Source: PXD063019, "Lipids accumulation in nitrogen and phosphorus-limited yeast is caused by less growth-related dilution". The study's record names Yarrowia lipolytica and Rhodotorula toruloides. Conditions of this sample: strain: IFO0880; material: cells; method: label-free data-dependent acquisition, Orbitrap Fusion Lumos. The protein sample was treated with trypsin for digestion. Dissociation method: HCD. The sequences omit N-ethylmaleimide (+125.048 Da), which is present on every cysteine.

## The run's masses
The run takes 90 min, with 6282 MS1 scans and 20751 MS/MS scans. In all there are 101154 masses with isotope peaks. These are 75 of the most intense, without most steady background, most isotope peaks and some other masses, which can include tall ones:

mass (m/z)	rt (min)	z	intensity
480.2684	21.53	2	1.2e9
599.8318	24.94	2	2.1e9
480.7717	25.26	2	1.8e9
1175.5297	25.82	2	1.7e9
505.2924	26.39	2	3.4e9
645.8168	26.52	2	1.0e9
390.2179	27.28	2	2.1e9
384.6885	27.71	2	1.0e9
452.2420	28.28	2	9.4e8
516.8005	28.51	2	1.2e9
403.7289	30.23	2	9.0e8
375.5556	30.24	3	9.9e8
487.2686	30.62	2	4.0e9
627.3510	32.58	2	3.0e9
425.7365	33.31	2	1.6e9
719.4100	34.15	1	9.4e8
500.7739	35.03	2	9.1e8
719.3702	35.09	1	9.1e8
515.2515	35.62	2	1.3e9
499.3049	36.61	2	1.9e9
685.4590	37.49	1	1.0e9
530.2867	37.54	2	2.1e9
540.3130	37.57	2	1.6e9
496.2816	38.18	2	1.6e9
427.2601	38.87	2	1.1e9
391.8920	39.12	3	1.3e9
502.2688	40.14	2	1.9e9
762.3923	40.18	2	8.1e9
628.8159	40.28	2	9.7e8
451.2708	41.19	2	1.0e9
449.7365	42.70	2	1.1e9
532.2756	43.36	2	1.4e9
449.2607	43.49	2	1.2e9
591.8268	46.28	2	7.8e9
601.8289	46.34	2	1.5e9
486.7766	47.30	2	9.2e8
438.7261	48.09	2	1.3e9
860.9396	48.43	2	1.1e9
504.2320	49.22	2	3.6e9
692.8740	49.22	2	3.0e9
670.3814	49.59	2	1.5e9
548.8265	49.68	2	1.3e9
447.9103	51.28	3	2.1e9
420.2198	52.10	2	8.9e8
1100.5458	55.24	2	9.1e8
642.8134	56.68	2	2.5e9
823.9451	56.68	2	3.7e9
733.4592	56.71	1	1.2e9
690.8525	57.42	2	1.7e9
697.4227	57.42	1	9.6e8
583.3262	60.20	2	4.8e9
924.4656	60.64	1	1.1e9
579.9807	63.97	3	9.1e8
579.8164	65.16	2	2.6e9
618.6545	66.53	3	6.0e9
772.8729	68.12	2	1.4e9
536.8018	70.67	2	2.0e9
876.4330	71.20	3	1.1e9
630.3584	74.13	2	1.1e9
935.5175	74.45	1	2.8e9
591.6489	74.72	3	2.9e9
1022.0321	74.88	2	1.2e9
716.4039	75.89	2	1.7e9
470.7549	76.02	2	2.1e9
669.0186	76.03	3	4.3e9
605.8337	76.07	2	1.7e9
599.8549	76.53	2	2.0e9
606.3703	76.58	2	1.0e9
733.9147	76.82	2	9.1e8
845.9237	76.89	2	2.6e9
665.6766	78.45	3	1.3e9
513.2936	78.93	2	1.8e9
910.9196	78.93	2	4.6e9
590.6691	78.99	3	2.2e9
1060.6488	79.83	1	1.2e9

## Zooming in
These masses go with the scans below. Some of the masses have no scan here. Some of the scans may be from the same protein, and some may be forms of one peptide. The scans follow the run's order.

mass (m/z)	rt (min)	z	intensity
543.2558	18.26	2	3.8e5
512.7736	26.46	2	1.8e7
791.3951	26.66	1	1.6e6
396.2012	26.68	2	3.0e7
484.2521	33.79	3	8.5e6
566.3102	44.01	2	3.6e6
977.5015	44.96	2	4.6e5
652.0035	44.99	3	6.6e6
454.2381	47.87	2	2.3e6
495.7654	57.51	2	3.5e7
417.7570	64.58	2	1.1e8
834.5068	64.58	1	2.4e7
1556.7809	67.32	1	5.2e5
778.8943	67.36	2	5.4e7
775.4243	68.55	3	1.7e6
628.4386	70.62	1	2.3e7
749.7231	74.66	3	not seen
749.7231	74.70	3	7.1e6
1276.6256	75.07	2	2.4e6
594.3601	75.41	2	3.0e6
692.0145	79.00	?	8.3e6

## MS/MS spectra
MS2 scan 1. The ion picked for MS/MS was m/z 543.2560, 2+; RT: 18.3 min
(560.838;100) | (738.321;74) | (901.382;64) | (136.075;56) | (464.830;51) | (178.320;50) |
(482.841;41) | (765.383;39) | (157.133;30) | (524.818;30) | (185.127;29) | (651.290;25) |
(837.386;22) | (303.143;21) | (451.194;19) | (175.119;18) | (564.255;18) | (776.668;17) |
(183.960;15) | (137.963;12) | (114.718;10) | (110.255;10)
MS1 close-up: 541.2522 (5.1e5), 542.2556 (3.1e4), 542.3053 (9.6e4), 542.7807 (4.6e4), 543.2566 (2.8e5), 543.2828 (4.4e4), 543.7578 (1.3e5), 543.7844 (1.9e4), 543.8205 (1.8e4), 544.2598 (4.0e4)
ID: IAYSSGM[+15.9949]GGAR [0.90]
Peak annotations:
(560.838;100) "unknown" | (738.321;74) "y8" | (901.382;64) "y9" | (136.075;56) "immonium Y" | (464.830;51) "unknown" | (178.320;50) "unknown" |
(482.841;41) "unknown" | (765.383;39) "unknown" | (157.133;30) "a2" | (524.818;30) "unknown" | (185.127;29) "b2" | (651.290;25) "y7" |
(837.386;22) "y9-64" | (303.143;21) "unknown" | (451.194;19) "y9(2+)" | (175.119;18) "y1" | (564.255;18) "y6" | (776.668;17) "unknown" |
(183.960;15) "unknown" | (137.963;12) "unknown" | (114.718;10) "unknown" | (110.255;10) "unknown"

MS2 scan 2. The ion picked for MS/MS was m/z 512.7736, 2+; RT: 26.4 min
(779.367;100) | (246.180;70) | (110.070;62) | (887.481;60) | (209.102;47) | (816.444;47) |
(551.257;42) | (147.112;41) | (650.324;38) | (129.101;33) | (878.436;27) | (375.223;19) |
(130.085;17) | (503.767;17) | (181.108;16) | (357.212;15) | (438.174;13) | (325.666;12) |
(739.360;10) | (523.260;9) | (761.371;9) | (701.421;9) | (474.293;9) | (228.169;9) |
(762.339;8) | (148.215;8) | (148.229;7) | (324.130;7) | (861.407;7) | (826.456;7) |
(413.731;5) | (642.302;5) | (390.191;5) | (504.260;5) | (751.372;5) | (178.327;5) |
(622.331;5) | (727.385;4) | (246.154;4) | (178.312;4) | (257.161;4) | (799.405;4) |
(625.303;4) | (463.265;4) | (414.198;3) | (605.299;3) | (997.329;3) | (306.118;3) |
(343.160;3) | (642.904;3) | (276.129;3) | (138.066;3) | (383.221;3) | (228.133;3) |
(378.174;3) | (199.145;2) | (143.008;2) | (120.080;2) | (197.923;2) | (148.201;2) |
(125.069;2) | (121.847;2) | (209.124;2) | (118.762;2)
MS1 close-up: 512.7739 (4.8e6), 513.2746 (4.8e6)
ID: HADNLVEVK [0.99]
Peak annotations:
(779.367;100) "b7" | (246.180;70) "y2" | (110.070;62) "immonium H" | (887.481;60) "y8" | (209.102;47) "b2" | (816.444;47) "y7" |
(551.257;42) "b5" | (147.112;41) "y1" | (650.324;38) "b6" | (129.101;33) "y1-18" | (878.436;27) "b8" | (375.223;19) "y3" |
(130.085;17) "y1-17" | (503.767;17) "p-18(2+)" | (181.108;16) "a2" | (357.212;15) "y3-18" | (438.174;13) "b4" | (325.666;12) "b6(2+)" |
(739.360;10) "unknown" | (523.260;9) "a5" | (761.371;9) "unknown" | (701.421;9) "y6" | (474.293;9) "y4" | (228.169;9) "y2-18" |
(762.339;8) "b7-17" | (148.215;8) "unknown" | (148.229;7) "unknown" | (324.130;7) "b3" | (861.407;7) "b8-17" | (826.456;7) "unknown" |
(413.731;5) "unknown" | (642.302;5) "unknown" | (390.191;5) "b7(2+)" | (504.260;5) "p-17(2+)" | (751.372;5) "a7" | (178.327;5) "unknown" |
(622.331;5) "a6" | (727.385;4) "unknown" | (246.154;4) "unknown" | (178.312;4) "unknown" | (257.161;4) "unknown" | (799.405;4) "unknown" |
(625.303;4) "unknown" | (463.265;4) "unknown" | (414.198;3) "ADNL internal" | (605.299;3) "unknown" | (997.329;3) "unknown" | (306.118;3) "b3-18" |
(343.160;3) "DNL internal" | (642.904;3) "unknown" | (276.129;3) "b5(2+)" | (138.066;3) "unknown" | (383.221;3) "unknown" | (228.133;3) "NL internal" |
(378.174;3) "unknown" | (199.145;2) "unknown" | (143.008;2) "unknown" | (120.080;2) "unknown" | (197.923;2) "unknown" | (148.201;2) "unknown" |
(125.069;2) "unknown" | (121.847;2) "unknown" | (209.124;2) "unknown" | (118.762;2) "unknown"

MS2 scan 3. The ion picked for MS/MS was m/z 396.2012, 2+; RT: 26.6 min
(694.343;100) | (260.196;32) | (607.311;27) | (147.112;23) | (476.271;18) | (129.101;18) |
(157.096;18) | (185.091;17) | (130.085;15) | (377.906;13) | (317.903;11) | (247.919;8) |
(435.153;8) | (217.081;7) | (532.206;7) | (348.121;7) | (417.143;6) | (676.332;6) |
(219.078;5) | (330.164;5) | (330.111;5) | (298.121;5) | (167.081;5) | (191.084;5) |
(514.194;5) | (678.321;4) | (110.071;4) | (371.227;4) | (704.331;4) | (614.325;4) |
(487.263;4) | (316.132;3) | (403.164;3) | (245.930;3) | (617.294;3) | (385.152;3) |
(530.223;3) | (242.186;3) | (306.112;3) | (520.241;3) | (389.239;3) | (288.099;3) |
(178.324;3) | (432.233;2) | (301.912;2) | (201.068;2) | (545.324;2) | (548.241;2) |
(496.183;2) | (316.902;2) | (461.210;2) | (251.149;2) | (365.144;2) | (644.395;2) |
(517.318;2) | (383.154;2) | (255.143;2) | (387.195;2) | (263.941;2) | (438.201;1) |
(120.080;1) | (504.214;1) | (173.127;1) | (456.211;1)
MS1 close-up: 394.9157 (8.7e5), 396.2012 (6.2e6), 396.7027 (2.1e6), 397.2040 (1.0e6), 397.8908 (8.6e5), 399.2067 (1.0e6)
ID: PSMSELK [0.99]
Peak annotations:
(694.343;100) "y6" | (260.196;32) "y2" | (607.311;27) "y5" | (147.112;23) "y1" | (476.271;18) "y4" | (129.101;18) "y1-18" |
(157.096;18) "a2" | (185.091;17) "b2" | (130.085;15) "y1-17" | (377.906;13) "unknown" | (317.903;11) "unknown" | (247.919;8) "unknown" |
(435.153;8) "SMSE internal" | (217.081;7) "SE internal" | (532.206;7) "b5" | (348.121;7) "MSE internal" | (417.143;6) "unknown" | (676.332;6) "y6-18" |
(219.078;5) "SM internal" | (330.164;5) "SEL internal" | (330.111;5) "MSE-18 internal" | (298.121;5) "b3-18" | (167.081;5) "b2-18" | (191.084;5) "SM-28 internal" |
(514.194;5) "b5-18" | (678.321;4) "unknown" | (110.071;4) "unknown" | (371.227;4) "y3-18" | (704.331;4) "unknown" | (614.325;4) "unknown" |
(487.263;4) "unknown" | (316.132;3) "b3" | (403.164;3) "b4" | (245.930;3) "unknown" | (617.294;3) "unknown" | (385.152;3) "b4-18" |
(530.223;3) "unknown" | (242.186;3) "y2-18" | (306.112;3) "SMS internal" | (520.241;3) "unknown" | (389.239;3) "y3" | (288.099;3) "SMS-18 internal" |
(178.324;3) "unknown" | (432.233;2) "unknown" | (301.912;2) "unknown" | (201.068;2) "SM-18 internal" | (545.324;2) "unknown" | (548.241;2) "unknown" |
(496.183;2) "unknown" | (316.902;2) "unknown" | (461.210;2) "unknown" | (251.149;2) "unknown" | (365.144;2) "unknown" | (644.395;2) "unknown" |
(517.318;2) "unknown" | (383.154;2) "unknown" | (255.143;2) "unknown" | (387.195;2) "p-18(2+)" | (263.941;2) "unknown" | (438.201;1) "unknown" |
(120.080;1) "unknown" | (504.214;1) "a5" | (173.127;1) "unknown" | (456.211;1) "unknown"

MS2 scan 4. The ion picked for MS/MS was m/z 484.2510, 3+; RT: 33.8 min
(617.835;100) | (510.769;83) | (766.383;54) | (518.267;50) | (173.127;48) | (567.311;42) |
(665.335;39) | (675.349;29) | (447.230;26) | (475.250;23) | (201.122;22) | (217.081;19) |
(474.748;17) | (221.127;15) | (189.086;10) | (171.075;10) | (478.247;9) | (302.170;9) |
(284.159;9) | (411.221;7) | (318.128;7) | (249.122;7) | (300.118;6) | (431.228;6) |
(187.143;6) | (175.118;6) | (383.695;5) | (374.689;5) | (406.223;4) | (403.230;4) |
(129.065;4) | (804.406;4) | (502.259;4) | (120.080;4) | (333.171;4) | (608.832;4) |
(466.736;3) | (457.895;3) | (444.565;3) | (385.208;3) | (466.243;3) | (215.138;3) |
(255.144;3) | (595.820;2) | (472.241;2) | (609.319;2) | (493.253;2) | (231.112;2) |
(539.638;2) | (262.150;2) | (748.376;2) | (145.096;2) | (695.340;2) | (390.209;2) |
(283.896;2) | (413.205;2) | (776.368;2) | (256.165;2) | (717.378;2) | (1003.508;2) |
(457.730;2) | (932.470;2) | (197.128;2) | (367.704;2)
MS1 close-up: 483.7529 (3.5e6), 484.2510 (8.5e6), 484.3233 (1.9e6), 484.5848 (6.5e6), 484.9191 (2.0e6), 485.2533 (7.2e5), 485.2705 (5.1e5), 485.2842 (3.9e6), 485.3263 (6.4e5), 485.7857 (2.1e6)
ID: TDTLAQSAQGFRR [0.99]
Peak annotations:
(617.835;100) "y11(2+)" | (510.769;83) "y9(2+)" | (766.383;54) "unknown" | (518.267;50) "unknown" | (173.127;48) "unknown" | (567.311;42) "y10(2+)" |
(665.335;39) "unknown" | (675.349;29) "y12(2+)" | (447.230;26) "unknown" | (475.250;23) "y8(2+)" | (201.122;22) "unknown" | (217.081;19) "b2" |
(474.748;17) "unknown" | (221.127;15) "unknown" | (189.086;10) "a2" | (171.075;10) "unknown" | (478.247;9) "p-18(3+)" | (302.170;9) "unknown" |
(284.159;9) "unknown" | (411.221;7) "y7(2+)" | (318.128;7) "b3" | (249.122;7) "unknown" | (300.118;6) "b3-18" | (431.228;6) "unknown" |
(187.143;6) "TL-28 internal" | (175.118;6) "y1" | (383.695;5) "unknown" | (374.689;5) "unknown" | (406.223;4) "unknown" | (403.230;4) "unknown" |
(129.065;4) "unknown" | (804.406;4) "y7-17" | (502.259;4) "unknown" | (120.080;4) "immonium F" | (333.171;4) "unknown" | (608.832;4) "y11-18(2+)" |
(466.736;3) "y8-17(2+)" | (457.895;3) "unknown" | (444.565;3) "unknown" | (385.208;3) "unknown" | (466.243;3) "y8-18(2+)" | (215.138;3) "TL internal" |
(255.144;3) "unknown" | (595.820;2) "unknown" | (472.241;2) "unknown" | (609.319;2) "y11-17(2+)" | (493.253;2) "unknown" | (231.112;2) "unknown" |
(539.638;2) "unknown" | (262.150;2) "unknown" | (748.376;2) "unknown" | (145.096;2) "unknown" | (695.340;2) "unknown" | (390.209;2) "unknown" |
(283.896;2) "unknown" | (413.205;2) "b4-18" | (776.368;2) "unknown" | (256.165;2) "unknown" | (717.378;2) "y6-17" | (1003.508;2) "y9-17" |
(457.730;2) "unknown" | (932.470;2) "y8-17" | (197.128;2) "TL-18 internal" | (367.704;2) "y6(2+)"
Probably mixed in: SLTFAGQSR (2+), giving 201.122 is b2, 262.150 is y2, 302.170 is b3, 390.209 is y3, 447.230 is y4, 518.267 is y5, 665.335 is y6, 766.383 is y7

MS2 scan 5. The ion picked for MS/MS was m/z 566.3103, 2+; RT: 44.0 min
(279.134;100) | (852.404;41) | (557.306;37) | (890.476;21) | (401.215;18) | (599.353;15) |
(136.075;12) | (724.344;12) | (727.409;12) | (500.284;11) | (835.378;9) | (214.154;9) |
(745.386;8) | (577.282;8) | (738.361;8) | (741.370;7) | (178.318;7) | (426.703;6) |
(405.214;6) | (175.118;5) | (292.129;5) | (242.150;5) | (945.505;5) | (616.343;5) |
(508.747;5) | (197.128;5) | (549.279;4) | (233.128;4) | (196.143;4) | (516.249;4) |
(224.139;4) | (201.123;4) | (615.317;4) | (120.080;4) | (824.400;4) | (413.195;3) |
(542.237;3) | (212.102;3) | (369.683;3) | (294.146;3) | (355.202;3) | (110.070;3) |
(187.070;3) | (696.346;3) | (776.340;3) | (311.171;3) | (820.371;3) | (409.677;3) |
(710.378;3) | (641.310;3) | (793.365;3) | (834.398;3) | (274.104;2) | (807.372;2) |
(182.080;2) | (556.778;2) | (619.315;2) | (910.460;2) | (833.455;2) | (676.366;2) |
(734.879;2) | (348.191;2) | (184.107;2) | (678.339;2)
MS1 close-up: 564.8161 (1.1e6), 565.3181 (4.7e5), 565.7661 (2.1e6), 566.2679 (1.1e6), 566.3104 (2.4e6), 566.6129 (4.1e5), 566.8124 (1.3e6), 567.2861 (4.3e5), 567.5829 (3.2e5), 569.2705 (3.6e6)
ID: QLYQVVPER [0.99]
Peak annotations:
(279.134;100) "unknown" | (852.404;41) "unknown" | (557.306;37) "p-18(2+)" | (890.476;21) "y7" | (401.215;18) "y3" | (599.353;15) "y5" |
(136.075;12) "immonium Y" | (724.344;12) "unknown" | (727.409;12) "y6" | (500.284;11) "y4" | (835.378;9) "unknown" | (214.154;9) "a2" |
(745.386;8) "unknown" | (577.282;8) "unknown" | (738.361;8) "unknown" | (741.370;7) "unknown" | (178.318;7) "unknown" | (426.703;6) "unknown" |
(405.214;6) "b3" | (175.118;5) "y1" | (292.129;5) "unknown" | (242.150;5) "b2" | (945.505;5) "unknown" | (616.343;5) "unknown" |
(508.747;5) "unknown" | (197.128;5) "unknown" | (549.279;4) "unknown" | (233.128;4) "unknown" | (196.143;4) "unknown" | (516.249;4) "b4-17" |
(224.139;4) "b2-18" | (201.123;4) "unknown" | (615.317;4) "b5-17" | (120.080;4) "unknown" | (824.400;4) "unknown" | (413.195;3) "unknown" |
(542.237;3) "unknown" | (212.102;3) "unknown" | (369.683;3) "unknown" | (294.146;3) "unknown" | (355.202;3) "y6-18(2+)" | (110.070;3) "unknown" |
(187.070;3) "unknown" | (696.346;3) "unknown" | (776.340;3) "unknown" | (311.171;3) "unknown" | (820.371;3) "unknown" | (409.677;3) "unknown" |
(710.378;3) "y6-17" | (641.310;3) "unknown" | (793.365;3) "unknown" | (834.398;3) "unknown" | (274.104;2) "unknown" | (807.372;2) "unknown" |
(182.080;2) "unknown" | (556.778;2) "unknown" | (619.315;2) "unknown" | (910.460;2) "unknown" | (833.455;2) "unknown" | (676.366;2) "unknown" |
(734.879;2) "unknown" | (348.191;2) "unknown" | (184.107;2) "unknown" | (678.339;2) "unknown"
Probably mixed in: GESLEDVVQR (2+), giving 187.070 is b2, 274.104 is b3, 616.343 is y5, 745.386 is y6, 945.505 is y8

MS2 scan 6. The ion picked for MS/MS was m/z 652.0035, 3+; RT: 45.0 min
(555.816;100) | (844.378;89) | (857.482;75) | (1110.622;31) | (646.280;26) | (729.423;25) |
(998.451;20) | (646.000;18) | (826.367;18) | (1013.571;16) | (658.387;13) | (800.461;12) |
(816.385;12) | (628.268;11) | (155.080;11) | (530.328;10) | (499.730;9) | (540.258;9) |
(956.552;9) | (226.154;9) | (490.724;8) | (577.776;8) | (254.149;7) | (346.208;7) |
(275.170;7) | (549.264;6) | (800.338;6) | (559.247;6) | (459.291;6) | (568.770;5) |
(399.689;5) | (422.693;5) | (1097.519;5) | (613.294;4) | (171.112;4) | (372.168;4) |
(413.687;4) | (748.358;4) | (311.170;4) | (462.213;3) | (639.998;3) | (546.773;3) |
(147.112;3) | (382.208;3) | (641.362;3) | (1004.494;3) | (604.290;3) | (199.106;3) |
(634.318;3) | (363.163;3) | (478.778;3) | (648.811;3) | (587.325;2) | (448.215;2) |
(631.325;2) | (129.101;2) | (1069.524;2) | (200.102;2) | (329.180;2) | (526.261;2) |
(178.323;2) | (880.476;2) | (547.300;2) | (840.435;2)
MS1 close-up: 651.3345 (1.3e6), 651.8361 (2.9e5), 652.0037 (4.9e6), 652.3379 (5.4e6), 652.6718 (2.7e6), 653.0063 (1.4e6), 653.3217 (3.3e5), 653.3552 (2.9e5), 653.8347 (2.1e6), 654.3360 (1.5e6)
ID: ERDSASPTPGVGAAQALAGAK [0.99]
Peak annotations:
(555.816;100) "y13(2+)" | (844.378;89) "b8" | (857.482;75) "y10" | (1110.622;31) "y13" | (646.280;26) "b6" | (729.423;25) "y8" |
(998.451;20) "b10" | (646.000;18) "p-18(3+)" | (826.367;18) "b8-18" | (1013.571;16) "y12" | (658.387;13) "y7" | (800.461;12) "y9" |
(816.385;12) "a8" | (628.268;11) "b6-18" | (155.080;11) "PG internal" | (530.328;10) "y6" | (499.730;9) "b10(2+)" | (540.258;9) "b11-18(2+)" |
(956.552;9) "y11" | (226.154;9) "unknown" | (490.724;8) "b10-18(2+)" | (577.776;8) "b12(2+)" | (254.149;7) "PGV internal" | (346.208;7) "y4" |
(275.170;7) "y3" | (549.264;6) "b11(2+)" | (800.338;6) "unknown" | (559.247;6) "b5" | (459.291;6) "y5" | (568.770;5) "b12-18(2+)" |
(399.689;5) "unknown" | (422.693;5) "b8(2+)" | (1097.519;5) "b11" | (613.294;4) "b13(2+)" | (171.112;4) "PT-28 internal" | (372.168;4) "b7(2+)" |
(413.687;4) "b8-18(2+)" | (748.358;4) "b16(2+)" | (311.170;4) "PGVG internal" | (462.213;3) "b9-18(2+)" | (639.998;3) "unknown" | (546.773;3) "unknown" |
(147.112;3) "y1" | (382.208;3) "PGVGA internal" | (641.362;3) "y7-17" | (1004.494;3) "unknown" | (604.290;3) "b13-18(2+)" | (199.106;3) "PT internal" |
(634.318;3) "unknown" | (363.163;3) "b7-18(2+)" | (478.778;3) "y11(2+)" | (648.811;3) "b14(2+)" | (587.325;2) "unknown" | (448.215;2) "unknown" |
(631.325;2) "unknown" | (129.101;2) "y1-18" | (1069.524;2) "a11" | (200.102;2) "AQ internal" | (329.180;2) "y4-17" | (526.261;2) "unknown" |
(178.323;2) "unknown" | (880.476;2) "unknown" | (547.300;2) "y13-17(2+)" | (840.435;2) "unknown"

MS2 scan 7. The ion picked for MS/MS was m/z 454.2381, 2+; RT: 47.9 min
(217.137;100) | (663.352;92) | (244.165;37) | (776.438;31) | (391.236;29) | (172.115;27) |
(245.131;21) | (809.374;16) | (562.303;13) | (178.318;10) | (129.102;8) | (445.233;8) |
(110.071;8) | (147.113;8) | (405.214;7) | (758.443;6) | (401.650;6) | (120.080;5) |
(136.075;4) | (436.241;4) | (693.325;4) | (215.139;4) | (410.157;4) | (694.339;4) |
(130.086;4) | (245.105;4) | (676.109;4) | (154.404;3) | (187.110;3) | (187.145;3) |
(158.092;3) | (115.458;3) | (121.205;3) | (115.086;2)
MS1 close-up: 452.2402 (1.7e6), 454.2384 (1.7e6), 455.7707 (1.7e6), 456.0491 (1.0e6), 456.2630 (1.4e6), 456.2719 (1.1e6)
ID: MLTGNPFK [0.90]
Peak annotations:
(217.137;100) "a2" | (663.352;92) "y6" | (244.165;37) "unknown" | (776.438;31) "y7" | (391.236;29) "y3" | (172.115;27) "unknown" |
(245.131;21) "b2" | (809.374;16) "unknown" | (562.303;13) "y5" | (178.318;10) "unknown" | (129.102;8) "y1-18" | (445.233;8) "p-18(2+)" |
(110.071;8) "unknown" | (147.113;8) "y1" | (405.214;7) "unknown" | (758.443;6) "unknown" | (401.650;6) "unknown" | (120.080;5) "immonium F" |
(136.075;4) "unknown" | (436.241;4) "unknown" | (693.325;4) "unknown" | (215.139;4) "LT internal" | (410.157;4) "unknown" | (694.339;4) "unknown" |
(130.086;4) "y1-17" | (245.105;4) "unknown" | (676.109;4) "unknown" | (154.404;3) "unknown" | (187.110;3) "unknown" | (187.145;3) "LT-28 internal" |
(158.092;3) "unknown" | (115.458;3) "unknown" | (121.205;3) "unknown" | (115.086;2) "unknown"

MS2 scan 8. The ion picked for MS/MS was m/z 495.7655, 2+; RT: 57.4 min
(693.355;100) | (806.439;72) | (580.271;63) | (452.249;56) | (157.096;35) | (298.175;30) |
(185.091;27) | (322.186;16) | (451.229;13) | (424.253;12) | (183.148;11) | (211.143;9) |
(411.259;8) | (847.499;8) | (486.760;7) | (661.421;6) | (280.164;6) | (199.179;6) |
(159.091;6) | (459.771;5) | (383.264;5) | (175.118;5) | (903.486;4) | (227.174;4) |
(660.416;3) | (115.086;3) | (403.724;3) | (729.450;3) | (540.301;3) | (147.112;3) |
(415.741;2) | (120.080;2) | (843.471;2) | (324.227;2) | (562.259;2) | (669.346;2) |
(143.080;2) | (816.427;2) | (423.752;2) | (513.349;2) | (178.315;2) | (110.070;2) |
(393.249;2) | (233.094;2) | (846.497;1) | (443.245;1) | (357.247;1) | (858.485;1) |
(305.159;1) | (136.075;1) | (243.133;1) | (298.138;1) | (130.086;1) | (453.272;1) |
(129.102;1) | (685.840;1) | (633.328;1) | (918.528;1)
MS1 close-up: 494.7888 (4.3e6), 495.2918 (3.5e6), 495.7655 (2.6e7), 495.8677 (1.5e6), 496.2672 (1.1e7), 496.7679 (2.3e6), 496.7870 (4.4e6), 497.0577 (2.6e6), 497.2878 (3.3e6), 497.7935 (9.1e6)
ID: SPLLEEFR [0.99]
Peak annotations:
(693.355;100) "y5" | (806.439;72) "y6" | (580.271;63) "y4" | (452.249;56) "y7(2+)" | (157.096;35) "a2" | (298.175;30) "b3" |
(185.091;27) "b2" | (322.186;16) "y2" | (451.229;13) "y3" | (424.253;12) "unknown" | (183.148;11) "PL-28 internal" | (211.143;9) "PL internal" |
(411.259;8) "b4" | (847.499;8) "unknown" | (486.760;7) "p-18(2+)" | (661.421;6) "unknown" | (280.164;6) "b3-18" | (199.179;6) "LL-28 internal" |
(159.091;6) "unknown" | (459.771;5) "unknown" | (383.264;5) "a4" | (175.118;5) "y1" | (903.486;4) "y7" | (227.174;4) "LL internal" |
(660.416;3) "unknown" | (115.086;3) "unknown" | (403.724;3) "y6(2+)" | (729.450;3) "unknown" | (540.301;3) "b5" | (147.112;3) "unknown" |
(415.741;2) "unknown" | (120.080;2) "immonium F" | (843.471;2) "unknown" | (324.227;2) "PLL internal" | (562.259;2) "y4-18" | (669.346;2) "b6" |
(143.080;2) "unknown" | (816.427;2) "unknown" | (423.752;2) "unknown" | (513.349;2) "unknown" | (178.315;2) "unknown" | (110.070;2) "unknown" |
(393.249;2) "b4-18" | (233.094;2) "unknown" | (846.497;1) "unknown" | (443.245;1) "y7-18(2+)" | (357.247;1) "unknown" | (858.485;1) "unknown" |
(305.159;1) "y2-17" | (136.075;1) "unknown" | (243.133;1) "LE internal" | (298.138;1) "unknown" | (130.086;1) "unknown" | (453.272;1) "PLLE internal" |
(129.102;1) "unknown" | (685.840;1) "unknown" | (633.328;1) "unknown" | (918.528;1) "unknown"

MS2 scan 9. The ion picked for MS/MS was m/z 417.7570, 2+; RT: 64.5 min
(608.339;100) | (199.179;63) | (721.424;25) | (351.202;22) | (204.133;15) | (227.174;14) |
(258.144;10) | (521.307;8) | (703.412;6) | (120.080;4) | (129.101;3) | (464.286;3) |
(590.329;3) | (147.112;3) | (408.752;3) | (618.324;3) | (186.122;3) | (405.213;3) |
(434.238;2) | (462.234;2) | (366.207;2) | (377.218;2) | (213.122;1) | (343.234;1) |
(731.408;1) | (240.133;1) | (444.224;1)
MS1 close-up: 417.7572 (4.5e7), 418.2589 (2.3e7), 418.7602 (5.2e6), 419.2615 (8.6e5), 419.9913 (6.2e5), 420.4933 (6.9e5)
ID: LLSGLFGK [0.99]
Peak annotations:
(608.339;100) "y6" | (199.179;63) "a2" | (721.424;25) "y7" | (351.202;22) "y3" | (204.133;15) "y2" | (227.174;14) "b2" |
(258.144;10) "LSG internal" | (521.307;8) "y5" | (703.412;6) "y7-18" | (120.080;4) "immonium F" | (129.101;3) "y1-18" | (464.286;3) "y4" |
(590.329;3) "y6-18" | (147.112;3) "y1" | (408.752;3) "p-18(2+)" | (618.324;3) "unknown" | (186.122;3) "y2-18" | (405.213;3) "SGLF internal" |
(434.238;2) "unknown" | (462.234;2) "unknown" | (366.207;2) "unknown" | (377.218;2) "unknown" | (213.122;1) "unknown" | (343.234;1) "unknown" |
(731.408;1) "unknown" | (240.133;1) "LSG-18 internal" | (444.224;1) "unknown"

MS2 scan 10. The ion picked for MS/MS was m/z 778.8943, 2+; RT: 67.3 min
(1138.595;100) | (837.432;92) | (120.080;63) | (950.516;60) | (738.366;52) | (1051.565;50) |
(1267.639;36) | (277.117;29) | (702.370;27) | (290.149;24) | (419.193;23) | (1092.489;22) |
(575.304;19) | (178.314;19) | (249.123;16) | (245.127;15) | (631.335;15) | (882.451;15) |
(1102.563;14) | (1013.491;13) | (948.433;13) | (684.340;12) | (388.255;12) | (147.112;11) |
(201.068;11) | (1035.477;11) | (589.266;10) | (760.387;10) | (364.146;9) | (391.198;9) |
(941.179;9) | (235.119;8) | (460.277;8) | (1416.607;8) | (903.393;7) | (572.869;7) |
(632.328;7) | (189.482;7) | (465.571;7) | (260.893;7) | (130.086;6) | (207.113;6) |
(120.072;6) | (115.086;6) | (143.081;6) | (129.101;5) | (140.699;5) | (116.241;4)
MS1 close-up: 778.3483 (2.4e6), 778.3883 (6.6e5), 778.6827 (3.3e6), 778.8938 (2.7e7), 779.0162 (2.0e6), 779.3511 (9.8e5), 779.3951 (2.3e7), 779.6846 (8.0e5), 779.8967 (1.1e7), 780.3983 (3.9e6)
ID: AAFESTIVYDEIAK [0.99]
Peak annotations:
(1138.595;100) "y10" | (837.432;92) "y7" | (120.080;63) "immonium F" | (950.516;60) "y8" | (738.366;52) "y6" | (1051.565;50) "y9" |
(1267.639;36) "y11" | (277.117;29) "FE internal" | (702.370;27) "unknown" | (290.149;24) "b3" | (419.193;23) "b4" | (1092.489;22) "unknown" |
(575.304;19) "y5" | (178.314;19) "unknown" | (249.123;16) "FE-28 internal" | (245.127;15) "unknown" | (631.335;15) "unknown" | (882.451;15) "unknown" |
(1102.563;14) "unknown" | (1013.491;13) "unknown" | (948.433;13) "unknown" | (684.340;12) "unknown" | (388.255;12) "unknown" | (147.112;11) "y1" |
(201.068;11) "unknown" | (1035.477;11) "unknown" | (589.266;10) "b6-18" | (760.387;10) "unknown" | (364.146;9) "unknown" | (391.198;9) "a4" |
(941.179;9) "unknown" | (235.119;8) "unknown" | (460.277;8) "y4" | (1416.607;8) "unknown" | (903.393;7) "unknown" | (572.869;7) "unknown" |
(632.328;7) "unknown" | (189.482;7) "unknown" | (465.571;7) "unknown" | (260.893;7) "unknown" | (130.086;6) "y1-17" | (207.113;6) "unknown" |
(120.072;6) "unknown" | (115.086;6) "a2" | (143.081;6) "b2" | (129.101;5) "y1-18" | (140.699;5) "unknown" | (116.241;4) "unknown"

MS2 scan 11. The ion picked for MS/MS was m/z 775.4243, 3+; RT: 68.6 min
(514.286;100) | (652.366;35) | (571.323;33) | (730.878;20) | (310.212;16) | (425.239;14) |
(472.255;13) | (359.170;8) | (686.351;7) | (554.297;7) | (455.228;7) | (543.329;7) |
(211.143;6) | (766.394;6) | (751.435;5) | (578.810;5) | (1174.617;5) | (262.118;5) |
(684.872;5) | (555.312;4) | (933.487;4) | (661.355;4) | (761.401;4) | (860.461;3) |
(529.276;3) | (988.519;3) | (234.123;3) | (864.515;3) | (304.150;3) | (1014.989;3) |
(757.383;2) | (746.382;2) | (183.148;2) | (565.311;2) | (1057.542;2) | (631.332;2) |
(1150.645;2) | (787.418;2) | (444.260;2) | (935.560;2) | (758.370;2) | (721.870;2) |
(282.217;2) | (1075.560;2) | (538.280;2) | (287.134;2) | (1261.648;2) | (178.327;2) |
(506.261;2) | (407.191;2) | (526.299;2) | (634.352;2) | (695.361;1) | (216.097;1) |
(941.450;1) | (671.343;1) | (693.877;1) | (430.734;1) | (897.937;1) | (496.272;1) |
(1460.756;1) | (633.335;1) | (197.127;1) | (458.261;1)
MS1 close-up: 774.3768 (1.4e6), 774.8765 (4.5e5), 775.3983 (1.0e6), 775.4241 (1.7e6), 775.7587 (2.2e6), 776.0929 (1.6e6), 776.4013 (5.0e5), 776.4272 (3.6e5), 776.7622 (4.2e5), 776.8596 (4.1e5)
ID: RAYLEQVQSVSQALVPPPDVK [0.99]
Peak annotations:
(514.286;100) "unknown" | (652.366;35) "y6" | (571.323;33) "unknown" | (730.878;20) "b13(2+)" | (310.212;16) "LVP internal" | (425.239;14) "unknown" |
(472.255;13) "unknown" | (359.170;8) "unknown" | (686.351;7) "b12-18(2+)" | (554.297;7) "unknown" | (455.228;7) "unknown" | (543.329;7) "unknown" |
(211.143;6) "unknown" | (766.394;6) "unknown" | (751.435;5) "y7" | (578.810;5) "b10-18(2+)" | (1174.617;5) "b10" | (262.118;5) "unknown" |
(684.872;5) "unknown" | (555.312;4) "y5" | (933.487;4) "unknown" | (661.355;4) "unknown" | (761.401;4) "b6" | (860.461;3) "b7" |
(529.276;3) "b9-18(2+)" | (988.519;3) "b8" | (234.123;3) "unknown" | (864.515;3) "y8" | (304.150;3) "unknown" | (1014.989;3) "unknown" |
(757.383;2) "unknown" | (746.382;2) "unknown" | (183.148;2) "unknown" | (565.311;2) "unknown" | (1057.542;2) "b9-18" | (631.332;2) "b11(2+)" |
(1150.645;2) "y11" | (787.418;2) "b14(2+)" | (444.260;2) "unknown" | (935.560;2) "y9" | (758.370;2) "unknown" | (721.870;2) "b13-18(2+)" |
(282.217;2) "unknown" | (1075.560;2) "b9" | (538.280;2) "b9(2+)" | (287.134;2) "SQA internal" | (1261.648;2) "b11" | (178.327;2) "unknown" |
(506.261;2) "PPPDV internal" | (407.191;2) "PPPD internal" | (526.299;2) "unknown" | (634.352;2) "y6-18" | (695.361;1) "b12(2+)" | (216.097;1) "unknown" |
(941.450;1) "unknown" | (671.343;1) "unknown" | (693.877;1) "unknown" | (430.734;1) "b7(2+)" | (897.937;1) "unknown" | (496.272;1) "unknown" |
(1460.756;1) "b13" | (633.335;1) "b5" | (197.127;1) "unknown" | (458.261;1) "y4"

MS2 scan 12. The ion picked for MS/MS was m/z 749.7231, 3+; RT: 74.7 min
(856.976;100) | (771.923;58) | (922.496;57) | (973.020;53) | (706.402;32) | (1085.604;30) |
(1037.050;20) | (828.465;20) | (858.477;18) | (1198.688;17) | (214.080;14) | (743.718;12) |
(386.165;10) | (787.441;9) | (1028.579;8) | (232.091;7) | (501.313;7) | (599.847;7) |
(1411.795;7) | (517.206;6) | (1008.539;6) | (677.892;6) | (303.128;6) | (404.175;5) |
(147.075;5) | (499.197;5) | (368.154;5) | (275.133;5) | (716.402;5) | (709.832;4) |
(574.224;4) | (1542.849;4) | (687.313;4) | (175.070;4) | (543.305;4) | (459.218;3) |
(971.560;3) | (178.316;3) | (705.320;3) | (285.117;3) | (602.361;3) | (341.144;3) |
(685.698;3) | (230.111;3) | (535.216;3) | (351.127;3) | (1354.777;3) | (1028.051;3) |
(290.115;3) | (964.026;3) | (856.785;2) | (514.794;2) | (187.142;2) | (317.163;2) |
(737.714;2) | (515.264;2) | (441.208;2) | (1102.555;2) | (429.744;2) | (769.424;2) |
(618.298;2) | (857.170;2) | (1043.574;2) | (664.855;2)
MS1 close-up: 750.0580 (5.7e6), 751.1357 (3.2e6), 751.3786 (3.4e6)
ID: SSGATMGIMGGVLGGIAANTPTRK [0.99]
Peak annotations:
(856.976;100) "y18(2+)" | (771.923;58) "y16(2+)" | (922.496;57) "y19(2+)" | (973.020;53) "y20(2+)" | (706.402;32) "y15(2+)" | (1085.604;30) "y11" |
(1037.050;20) "y22(2+)" | (828.465;20) "y17(2+)" | (858.477;18) "y8" | (1198.688;17) "y12" | (214.080;14) "b3-18" | (743.718;12) "p-18(3+)" |
(386.165;10) "b5-18" | (787.441;9) "y7" | (1028.579;8) "y10" | (232.091;7) "b3" | (501.313;7) "y4" | (599.847;7) "y12(2+)" |
(1411.795;7) "y15" | (517.206;6) "b6-18" | (1008.539;6) "y21(2+)" | (677.892;6) "y14(2+)" | (303.128;6) "b4" | (404.175;5) "b5" |
(147.075;5) "a2" | (499.197;5) "unknown" | (368.154;5) "unknown" | (275.133;5) "a4" | (716.402;5) "y6" | (709.832;4) "unknown" |
(574.224;4) "b7-18" | (1542.849;4) "y16" | (687.313;4) "b8-18" | (175.070;4) "b2" | (543.305;4) "y11(2+)" | (459.218;3) "unknown" |
(971.560;3) "y9" | (178.316;3) "unknown" | (705.320;3) "b8" | (285.117;3) "b4-18" | (602.361;3) "y5" | (341.144;3) "unknown" |
(685.698;3) "unknown" | (230.111;3) "GAT internal" | (535.216;3) "b6" | (351.127;3) "unknown" | (1354.777;3) "y14" | (1028.051;3) "y22-18(2+)" |
(290.115;3) "TMG internal" | (964.026;3) "unknown" | (856.785;2) "unknown" | (514.794;2) "y10(2+)" | (187.142;2) "unknown" | (317.163;2) "unknown" |
(737.714;2) "unknown" | (515.264;2) "unknown" | (441.208;2) "unknown" | (1102.555;2) "unknown" | (429.744;2) "y8(2+)" | (769.424;2) "y7-18" |
(618.298;2) "unknown" | (857.170;2) "unknown" | (1043.574;2) "unknown" | (664.855;2) "unknown"

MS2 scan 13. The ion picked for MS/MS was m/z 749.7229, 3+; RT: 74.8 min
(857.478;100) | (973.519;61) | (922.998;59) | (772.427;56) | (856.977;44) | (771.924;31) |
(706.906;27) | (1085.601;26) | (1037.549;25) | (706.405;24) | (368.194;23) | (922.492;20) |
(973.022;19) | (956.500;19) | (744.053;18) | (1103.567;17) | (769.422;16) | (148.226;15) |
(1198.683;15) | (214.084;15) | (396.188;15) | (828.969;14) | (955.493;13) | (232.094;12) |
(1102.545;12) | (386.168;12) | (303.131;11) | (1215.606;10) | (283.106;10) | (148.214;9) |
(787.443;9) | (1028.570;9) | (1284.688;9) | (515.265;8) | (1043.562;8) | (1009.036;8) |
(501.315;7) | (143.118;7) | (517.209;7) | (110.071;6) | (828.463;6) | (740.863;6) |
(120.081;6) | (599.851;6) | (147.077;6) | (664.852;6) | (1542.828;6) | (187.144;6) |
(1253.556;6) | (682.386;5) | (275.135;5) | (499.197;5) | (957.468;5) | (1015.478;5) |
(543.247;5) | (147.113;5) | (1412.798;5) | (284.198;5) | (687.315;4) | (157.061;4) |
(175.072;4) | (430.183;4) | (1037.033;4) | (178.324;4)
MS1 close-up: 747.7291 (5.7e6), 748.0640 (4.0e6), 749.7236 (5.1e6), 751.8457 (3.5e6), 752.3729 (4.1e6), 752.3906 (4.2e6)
The same precursor as scan 12 and at about the same time. Recurring here: scan 12's y15(2+), y16, y16(2+), y17(2+), y18(2+), y19(2+), y20(2+) and y22(2+).
ID: SSGATMGIMGGVLGGIAANTPTRK [0.99]
Peak annotations:
(857.478;100) "unknown" | (973.519;61) "unknown" | (922.998;59) "unknown" | (772.427;56) "y16(2+) iso1" | (856.977;44) "y18(2+)" | (771.924;31) "y16(2+)" |
(706.906;27) "y15(2+) iso1" | (1085.601;26) "y11" | (1037.549;25) "unknown" | (706.405;24) "y15(2+)" | (368.194;23) "unknown" | (922.492;20) "y19(2+)" |
(973.022;19) "y20(2+)" | (956.500;19) "unknown" | (744.053;18) "p-17(3+)" | (1103.567;17) "unknown" | (769.422;16) "y7-18" | (148.226;15) "unknown" |
(1198.683;15) "y12" | (214.084;15) "b3-18" | (396.188;15) "unknown" | (828.969;14) "unknown" | (955.493;13) "unknown" | (232.094;12) "b3" |
(1102.545;12) "unknown" | (386.168;12) "b5-18" | (303.131;11) "b4" | (1215.606;10) "unknown" | (283.106;10) "unknown" | (148.214;9) "unknown" |
(787.443;9) "y7" | (1028.570;9) "y10" | (1284.688;9) "unknown" | (515.265;8) "unknown" | (1043.562;8) "unknown" | (1009.036;8) "unknown" |
(501.315;7) "y4" | (143.118;7) "unknown" | (517.209;7) "b6-18" | (110.071;6) "unknown" | (828.463;6) "y17(2+)" | (740.863;6) "unknown" |
(120.081;6) "unknown" | (599.851;6) "y12(2+)" | (147.077;6) "a2" | (664.852;6) "unknown" | (1542.828;6) "y16" | (187.144;6) "unknown" |
(1253.556;6) "unknown" | (682.386;5) "unknown" | (275.135;5) "a4" | (499.197;5) "unknown" | (957.468;5) "unknown" | (1015.478;5) "unknown" |
(543.247;5) "unknown" | (147.113;5) "y1" | (1412.798;5) "unknown" | (284.198;5) "unknown" | (687.315;4) "b8-18" | (157.061;4) "b2-18" |
(175.072;4) "b2" | (430.183;4) "unknown" | (1037.033;4) "y22(2+)" | (178.324;4) "unknown"

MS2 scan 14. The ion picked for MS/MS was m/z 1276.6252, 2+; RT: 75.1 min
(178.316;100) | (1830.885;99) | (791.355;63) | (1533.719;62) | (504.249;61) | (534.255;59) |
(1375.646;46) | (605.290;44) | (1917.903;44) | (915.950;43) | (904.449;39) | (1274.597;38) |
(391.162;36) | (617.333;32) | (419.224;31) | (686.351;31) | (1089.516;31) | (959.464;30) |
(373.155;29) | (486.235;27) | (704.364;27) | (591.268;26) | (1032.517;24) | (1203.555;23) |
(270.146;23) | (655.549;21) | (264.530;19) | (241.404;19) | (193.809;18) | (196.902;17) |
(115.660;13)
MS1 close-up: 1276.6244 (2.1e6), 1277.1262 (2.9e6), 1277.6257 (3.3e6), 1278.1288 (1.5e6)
ID: SFSSILSPSLSATANGGALGEAN[+0.9840]GASGK [0.90]
Peak annotations:
(178.316;100) "unknown" | (1830.885;99) "y21" | (791.355;63) "y9" | (1533.719;62) "y18" | (504.249;61) "b5-18" | (534.255;59) "y6" |
(1375.646;46) "y16" | (605.290;44) "y7" | (1917.903;44) "y22" | (915.950;43) "y21(2+)" | (904.449;39) "y10" | (1274.597;38) "y15" |
(391.162;36) "b4-18" | (617.333;32) "b6-18" | (419.224;31) "y5" | (686.351;31) "unknown" | (1089.516;31) "y13" | (959.464;30) "y22(2+)" |
(373.155;29) "unknown" | (486.235;27) "unknown" | (704.364;27) "b7-18" | (591.268;26) "unknown" | (1032.517;24) "unknown" | (1203.555;23) "y14" |
(270.146;23) "unknown" | (655.549;21) "unknown" | (264.530;19) "unknown" | (241.404;19) "unknown" | (193.809;18) "unknown" | (196.902;17) "unknown" |
(115.660;13) "unknown"

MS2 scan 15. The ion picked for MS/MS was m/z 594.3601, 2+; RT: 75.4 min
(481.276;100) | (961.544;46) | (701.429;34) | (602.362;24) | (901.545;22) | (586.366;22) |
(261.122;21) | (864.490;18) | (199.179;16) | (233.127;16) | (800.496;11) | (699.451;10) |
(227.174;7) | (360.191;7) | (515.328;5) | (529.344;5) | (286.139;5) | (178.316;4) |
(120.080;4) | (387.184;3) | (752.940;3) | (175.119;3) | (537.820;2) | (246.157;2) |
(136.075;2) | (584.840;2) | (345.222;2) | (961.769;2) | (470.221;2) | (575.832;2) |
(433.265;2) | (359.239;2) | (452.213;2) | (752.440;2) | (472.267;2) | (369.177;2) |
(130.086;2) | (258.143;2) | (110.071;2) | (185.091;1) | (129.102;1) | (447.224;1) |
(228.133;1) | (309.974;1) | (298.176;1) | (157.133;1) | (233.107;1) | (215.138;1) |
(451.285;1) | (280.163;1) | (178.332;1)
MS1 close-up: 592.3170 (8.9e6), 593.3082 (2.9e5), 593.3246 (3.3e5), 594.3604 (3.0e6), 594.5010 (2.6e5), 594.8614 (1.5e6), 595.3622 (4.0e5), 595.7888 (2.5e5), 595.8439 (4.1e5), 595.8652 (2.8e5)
ID: LLPYVSGLGLR [0.99]
Peak annotations:
(481.276;100) "y9(2+)" | (961.544;46) "y9" | (701.429;34) "y7" | (602.362;24) "y6" | (901.545;22) "unknown" | (586.366;22) "b5" |
(261.122;21) "PY internal" | (864.490;18) "y8" | (199.179;16) "a2" | (233.127;16) "PY-28 internal" | (800.496;11) "unknown" | (699.451;10) "unknown" |
(227.174;7) "b2" | (360.191;7) "PYV internal" | (515.328;5) "y5" | (529.344;5) "unknown" | (286.139;5) "unknown" | (178.316;4) "unknown" |
(120.080;4) "unknown" | (387.184;3) "unknown" | (752.940;3) "unknown" | (175.119;3) "y1" | (537.820;2) "y10(2+)" | (246.157;2) "unknown" |
(136.075;2) "immonium Y" | (584.840;2) "unknown" | (345.222;2) "y3" | (961.769;2) "unknown" | (470.221;2) "unknown" | (575.832;2) "unknown" |
(433.265;2) "unknown" | (359.239;2) "unknown" | (452.213;2) "unknown" | (752.440;2) "unknown" | (472.267;2) "y9-18(2+)" | (369.177;2) "unknown" |
(130.086;2) "unknown" | (258.143;2) "SGL internal" | (110.071;2) "unknown" | (185.091;1) "unknown" | (129.102;1) "unknown" | (447.224;1) "PYVS internal" |
(228.133;1) "GLG internal" | (309.974;1) "unknown" | (298.176;1) "unknown" | (157.133;1) "unknown" | (233.107;1) "unknown" | (215.138;1) "unknown" |
(451.285;1) "unknown" | (280.163;1) "unknown" | (178.332;1) "unknown"

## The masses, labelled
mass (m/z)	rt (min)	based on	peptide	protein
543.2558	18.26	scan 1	IAYSSGM[+15.9949]GGAR	Transcription elongation factor SPT6 (A0A0K3CCM4)
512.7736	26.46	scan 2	HADNLVEVK	Golgi apyrase (A0A511K992)
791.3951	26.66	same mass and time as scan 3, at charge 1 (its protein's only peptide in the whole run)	PSMSELK	Guanine nucleotide-binding protein subunit gamma (A0A061BHN4) (rests on one peptide)
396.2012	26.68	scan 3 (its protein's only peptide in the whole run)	PSMSELK	Guanine nucleotide-binding protein subunit gamma (A0A061BHN4) (rests on one peptide)
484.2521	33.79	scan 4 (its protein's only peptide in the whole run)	TDTLAQSAQGFRR	ABC efflux transporter (A0A511KKJ5) (rests on one peptide)
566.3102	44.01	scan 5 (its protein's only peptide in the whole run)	QLYQVVPER	Spliceosome associated protein (A0A0K3CDF8) (rests on one peptide)
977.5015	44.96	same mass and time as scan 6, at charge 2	ERDSASPTPGVGAAQALAGAK	a variant or close relative of Golgi apyrase (A0A511K992)
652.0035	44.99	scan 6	ERDSASPTPGVGAAQALAGAK	a variant or close relative of Golgi apyrase (A0A511K992)
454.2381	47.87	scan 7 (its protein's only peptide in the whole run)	MLTGNPFK	WSC domain-containing protein (A0A2S9ZZT0) (rests on one peptide)
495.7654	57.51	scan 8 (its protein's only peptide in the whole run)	SPLLEEFR	Pumilio homology domain family member 3 (A0A0K3CBF8) (rests on one peptide)
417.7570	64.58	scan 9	LLSGLFGK	ADP-ribosylation factor (A0A061B372)
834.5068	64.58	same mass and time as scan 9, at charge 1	LLSGLFGK	ADP-ribosylation factor (A0A061B372)
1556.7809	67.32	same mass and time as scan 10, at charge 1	AAFESTIVYDEIAK	Transcription elongation factor SPT6 (A0A0K3CCM4)
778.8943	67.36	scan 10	AAFESTIVYDEIAK	Transcription elongation factor SPT6 (A0A0K3CCM4)
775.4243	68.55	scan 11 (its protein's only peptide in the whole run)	RAYLEQVQSVSQALVPPPDVK	BY PROTMAP: gi|472584910|gb|EMS22485.1| cytochrome c oxidase assembly protein [Rhodosporidium toruloides NP11] gi|647400955|emb|CDR46834.1| RHTO0S13e02366g1_1 [Rhodosporidium toruloides] (A0A0K3CQL9) (rests on one peptide)
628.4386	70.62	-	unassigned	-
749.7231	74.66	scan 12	SSGATMGIMGGVLGGIAANTPTRK	BY PROTMAP: gi|472585966|gb|EMS23508.1| GYF domain containing protein [Rhodosporidium toruloides NP11] gi|647395636|emb|CDR37217.1| RHTO0S02e12134g1_1 [Rhodosporidium toruloides] (A0A0K3CDT5)
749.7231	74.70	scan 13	SSGATMGIMGGVLGGIAANTPTRK	BY PROTMAP: gi|472585966|gb|EMS23508.1| GYF domain containing protein [Rhodosporidium toruloides NP11] gi|647395636|emb|CDR37217.1| RHTO0S02e12134g1_1 [Rhodosporidium toruloides] (A0A0K3CDT5)
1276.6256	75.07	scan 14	SFSSILSPSLSATANGGALGEAN[+0.9840]GASGK	BY PROTMAP: gi|472585966|gb|EMS23508.1| GYF domain containing protein [Rhodosporidium toruloides NP11] gi|647395636|emb|CDR37217.1| RHTO0S02e12134g1_1 [Rhodosporidium toruloides] (A0A0K3CDT5)
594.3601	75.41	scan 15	LLPYVSGLGLR	Transcription elongation factor SPT6 (A0A0K3CCM4)
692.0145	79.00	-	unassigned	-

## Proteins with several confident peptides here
- Scans 1, 10 and 15: 3 peptides of Transcription elongation factor SPT6 (FGENESH: predicted gene_3.629, A0A0K3CCM4). These scans cover residues 858-871, 962-972 and 1446-1456 of its 1558 residues.
- Scans 2 and 6: 2 peptides of Golgi apyrase (Rt10032_c02g0937, A0A511K992) or of its close relatives.
- Scans 12, 13 and 14: 2 peptides of BY PROTMAP: gi|472585966|gb|EMS23508.1| GYF domain containing protein [Rhodosporidium toruloides NP11] gi|647395636|emb|CDR37217.1| RHTO0S02e12134g1_1 [Rhodosporidium toruloides] (FGENESH: predicted gene_5.163, A0A0K3CDT5). These scans cover residues 90-117 and 256-279 of its 1217 residues.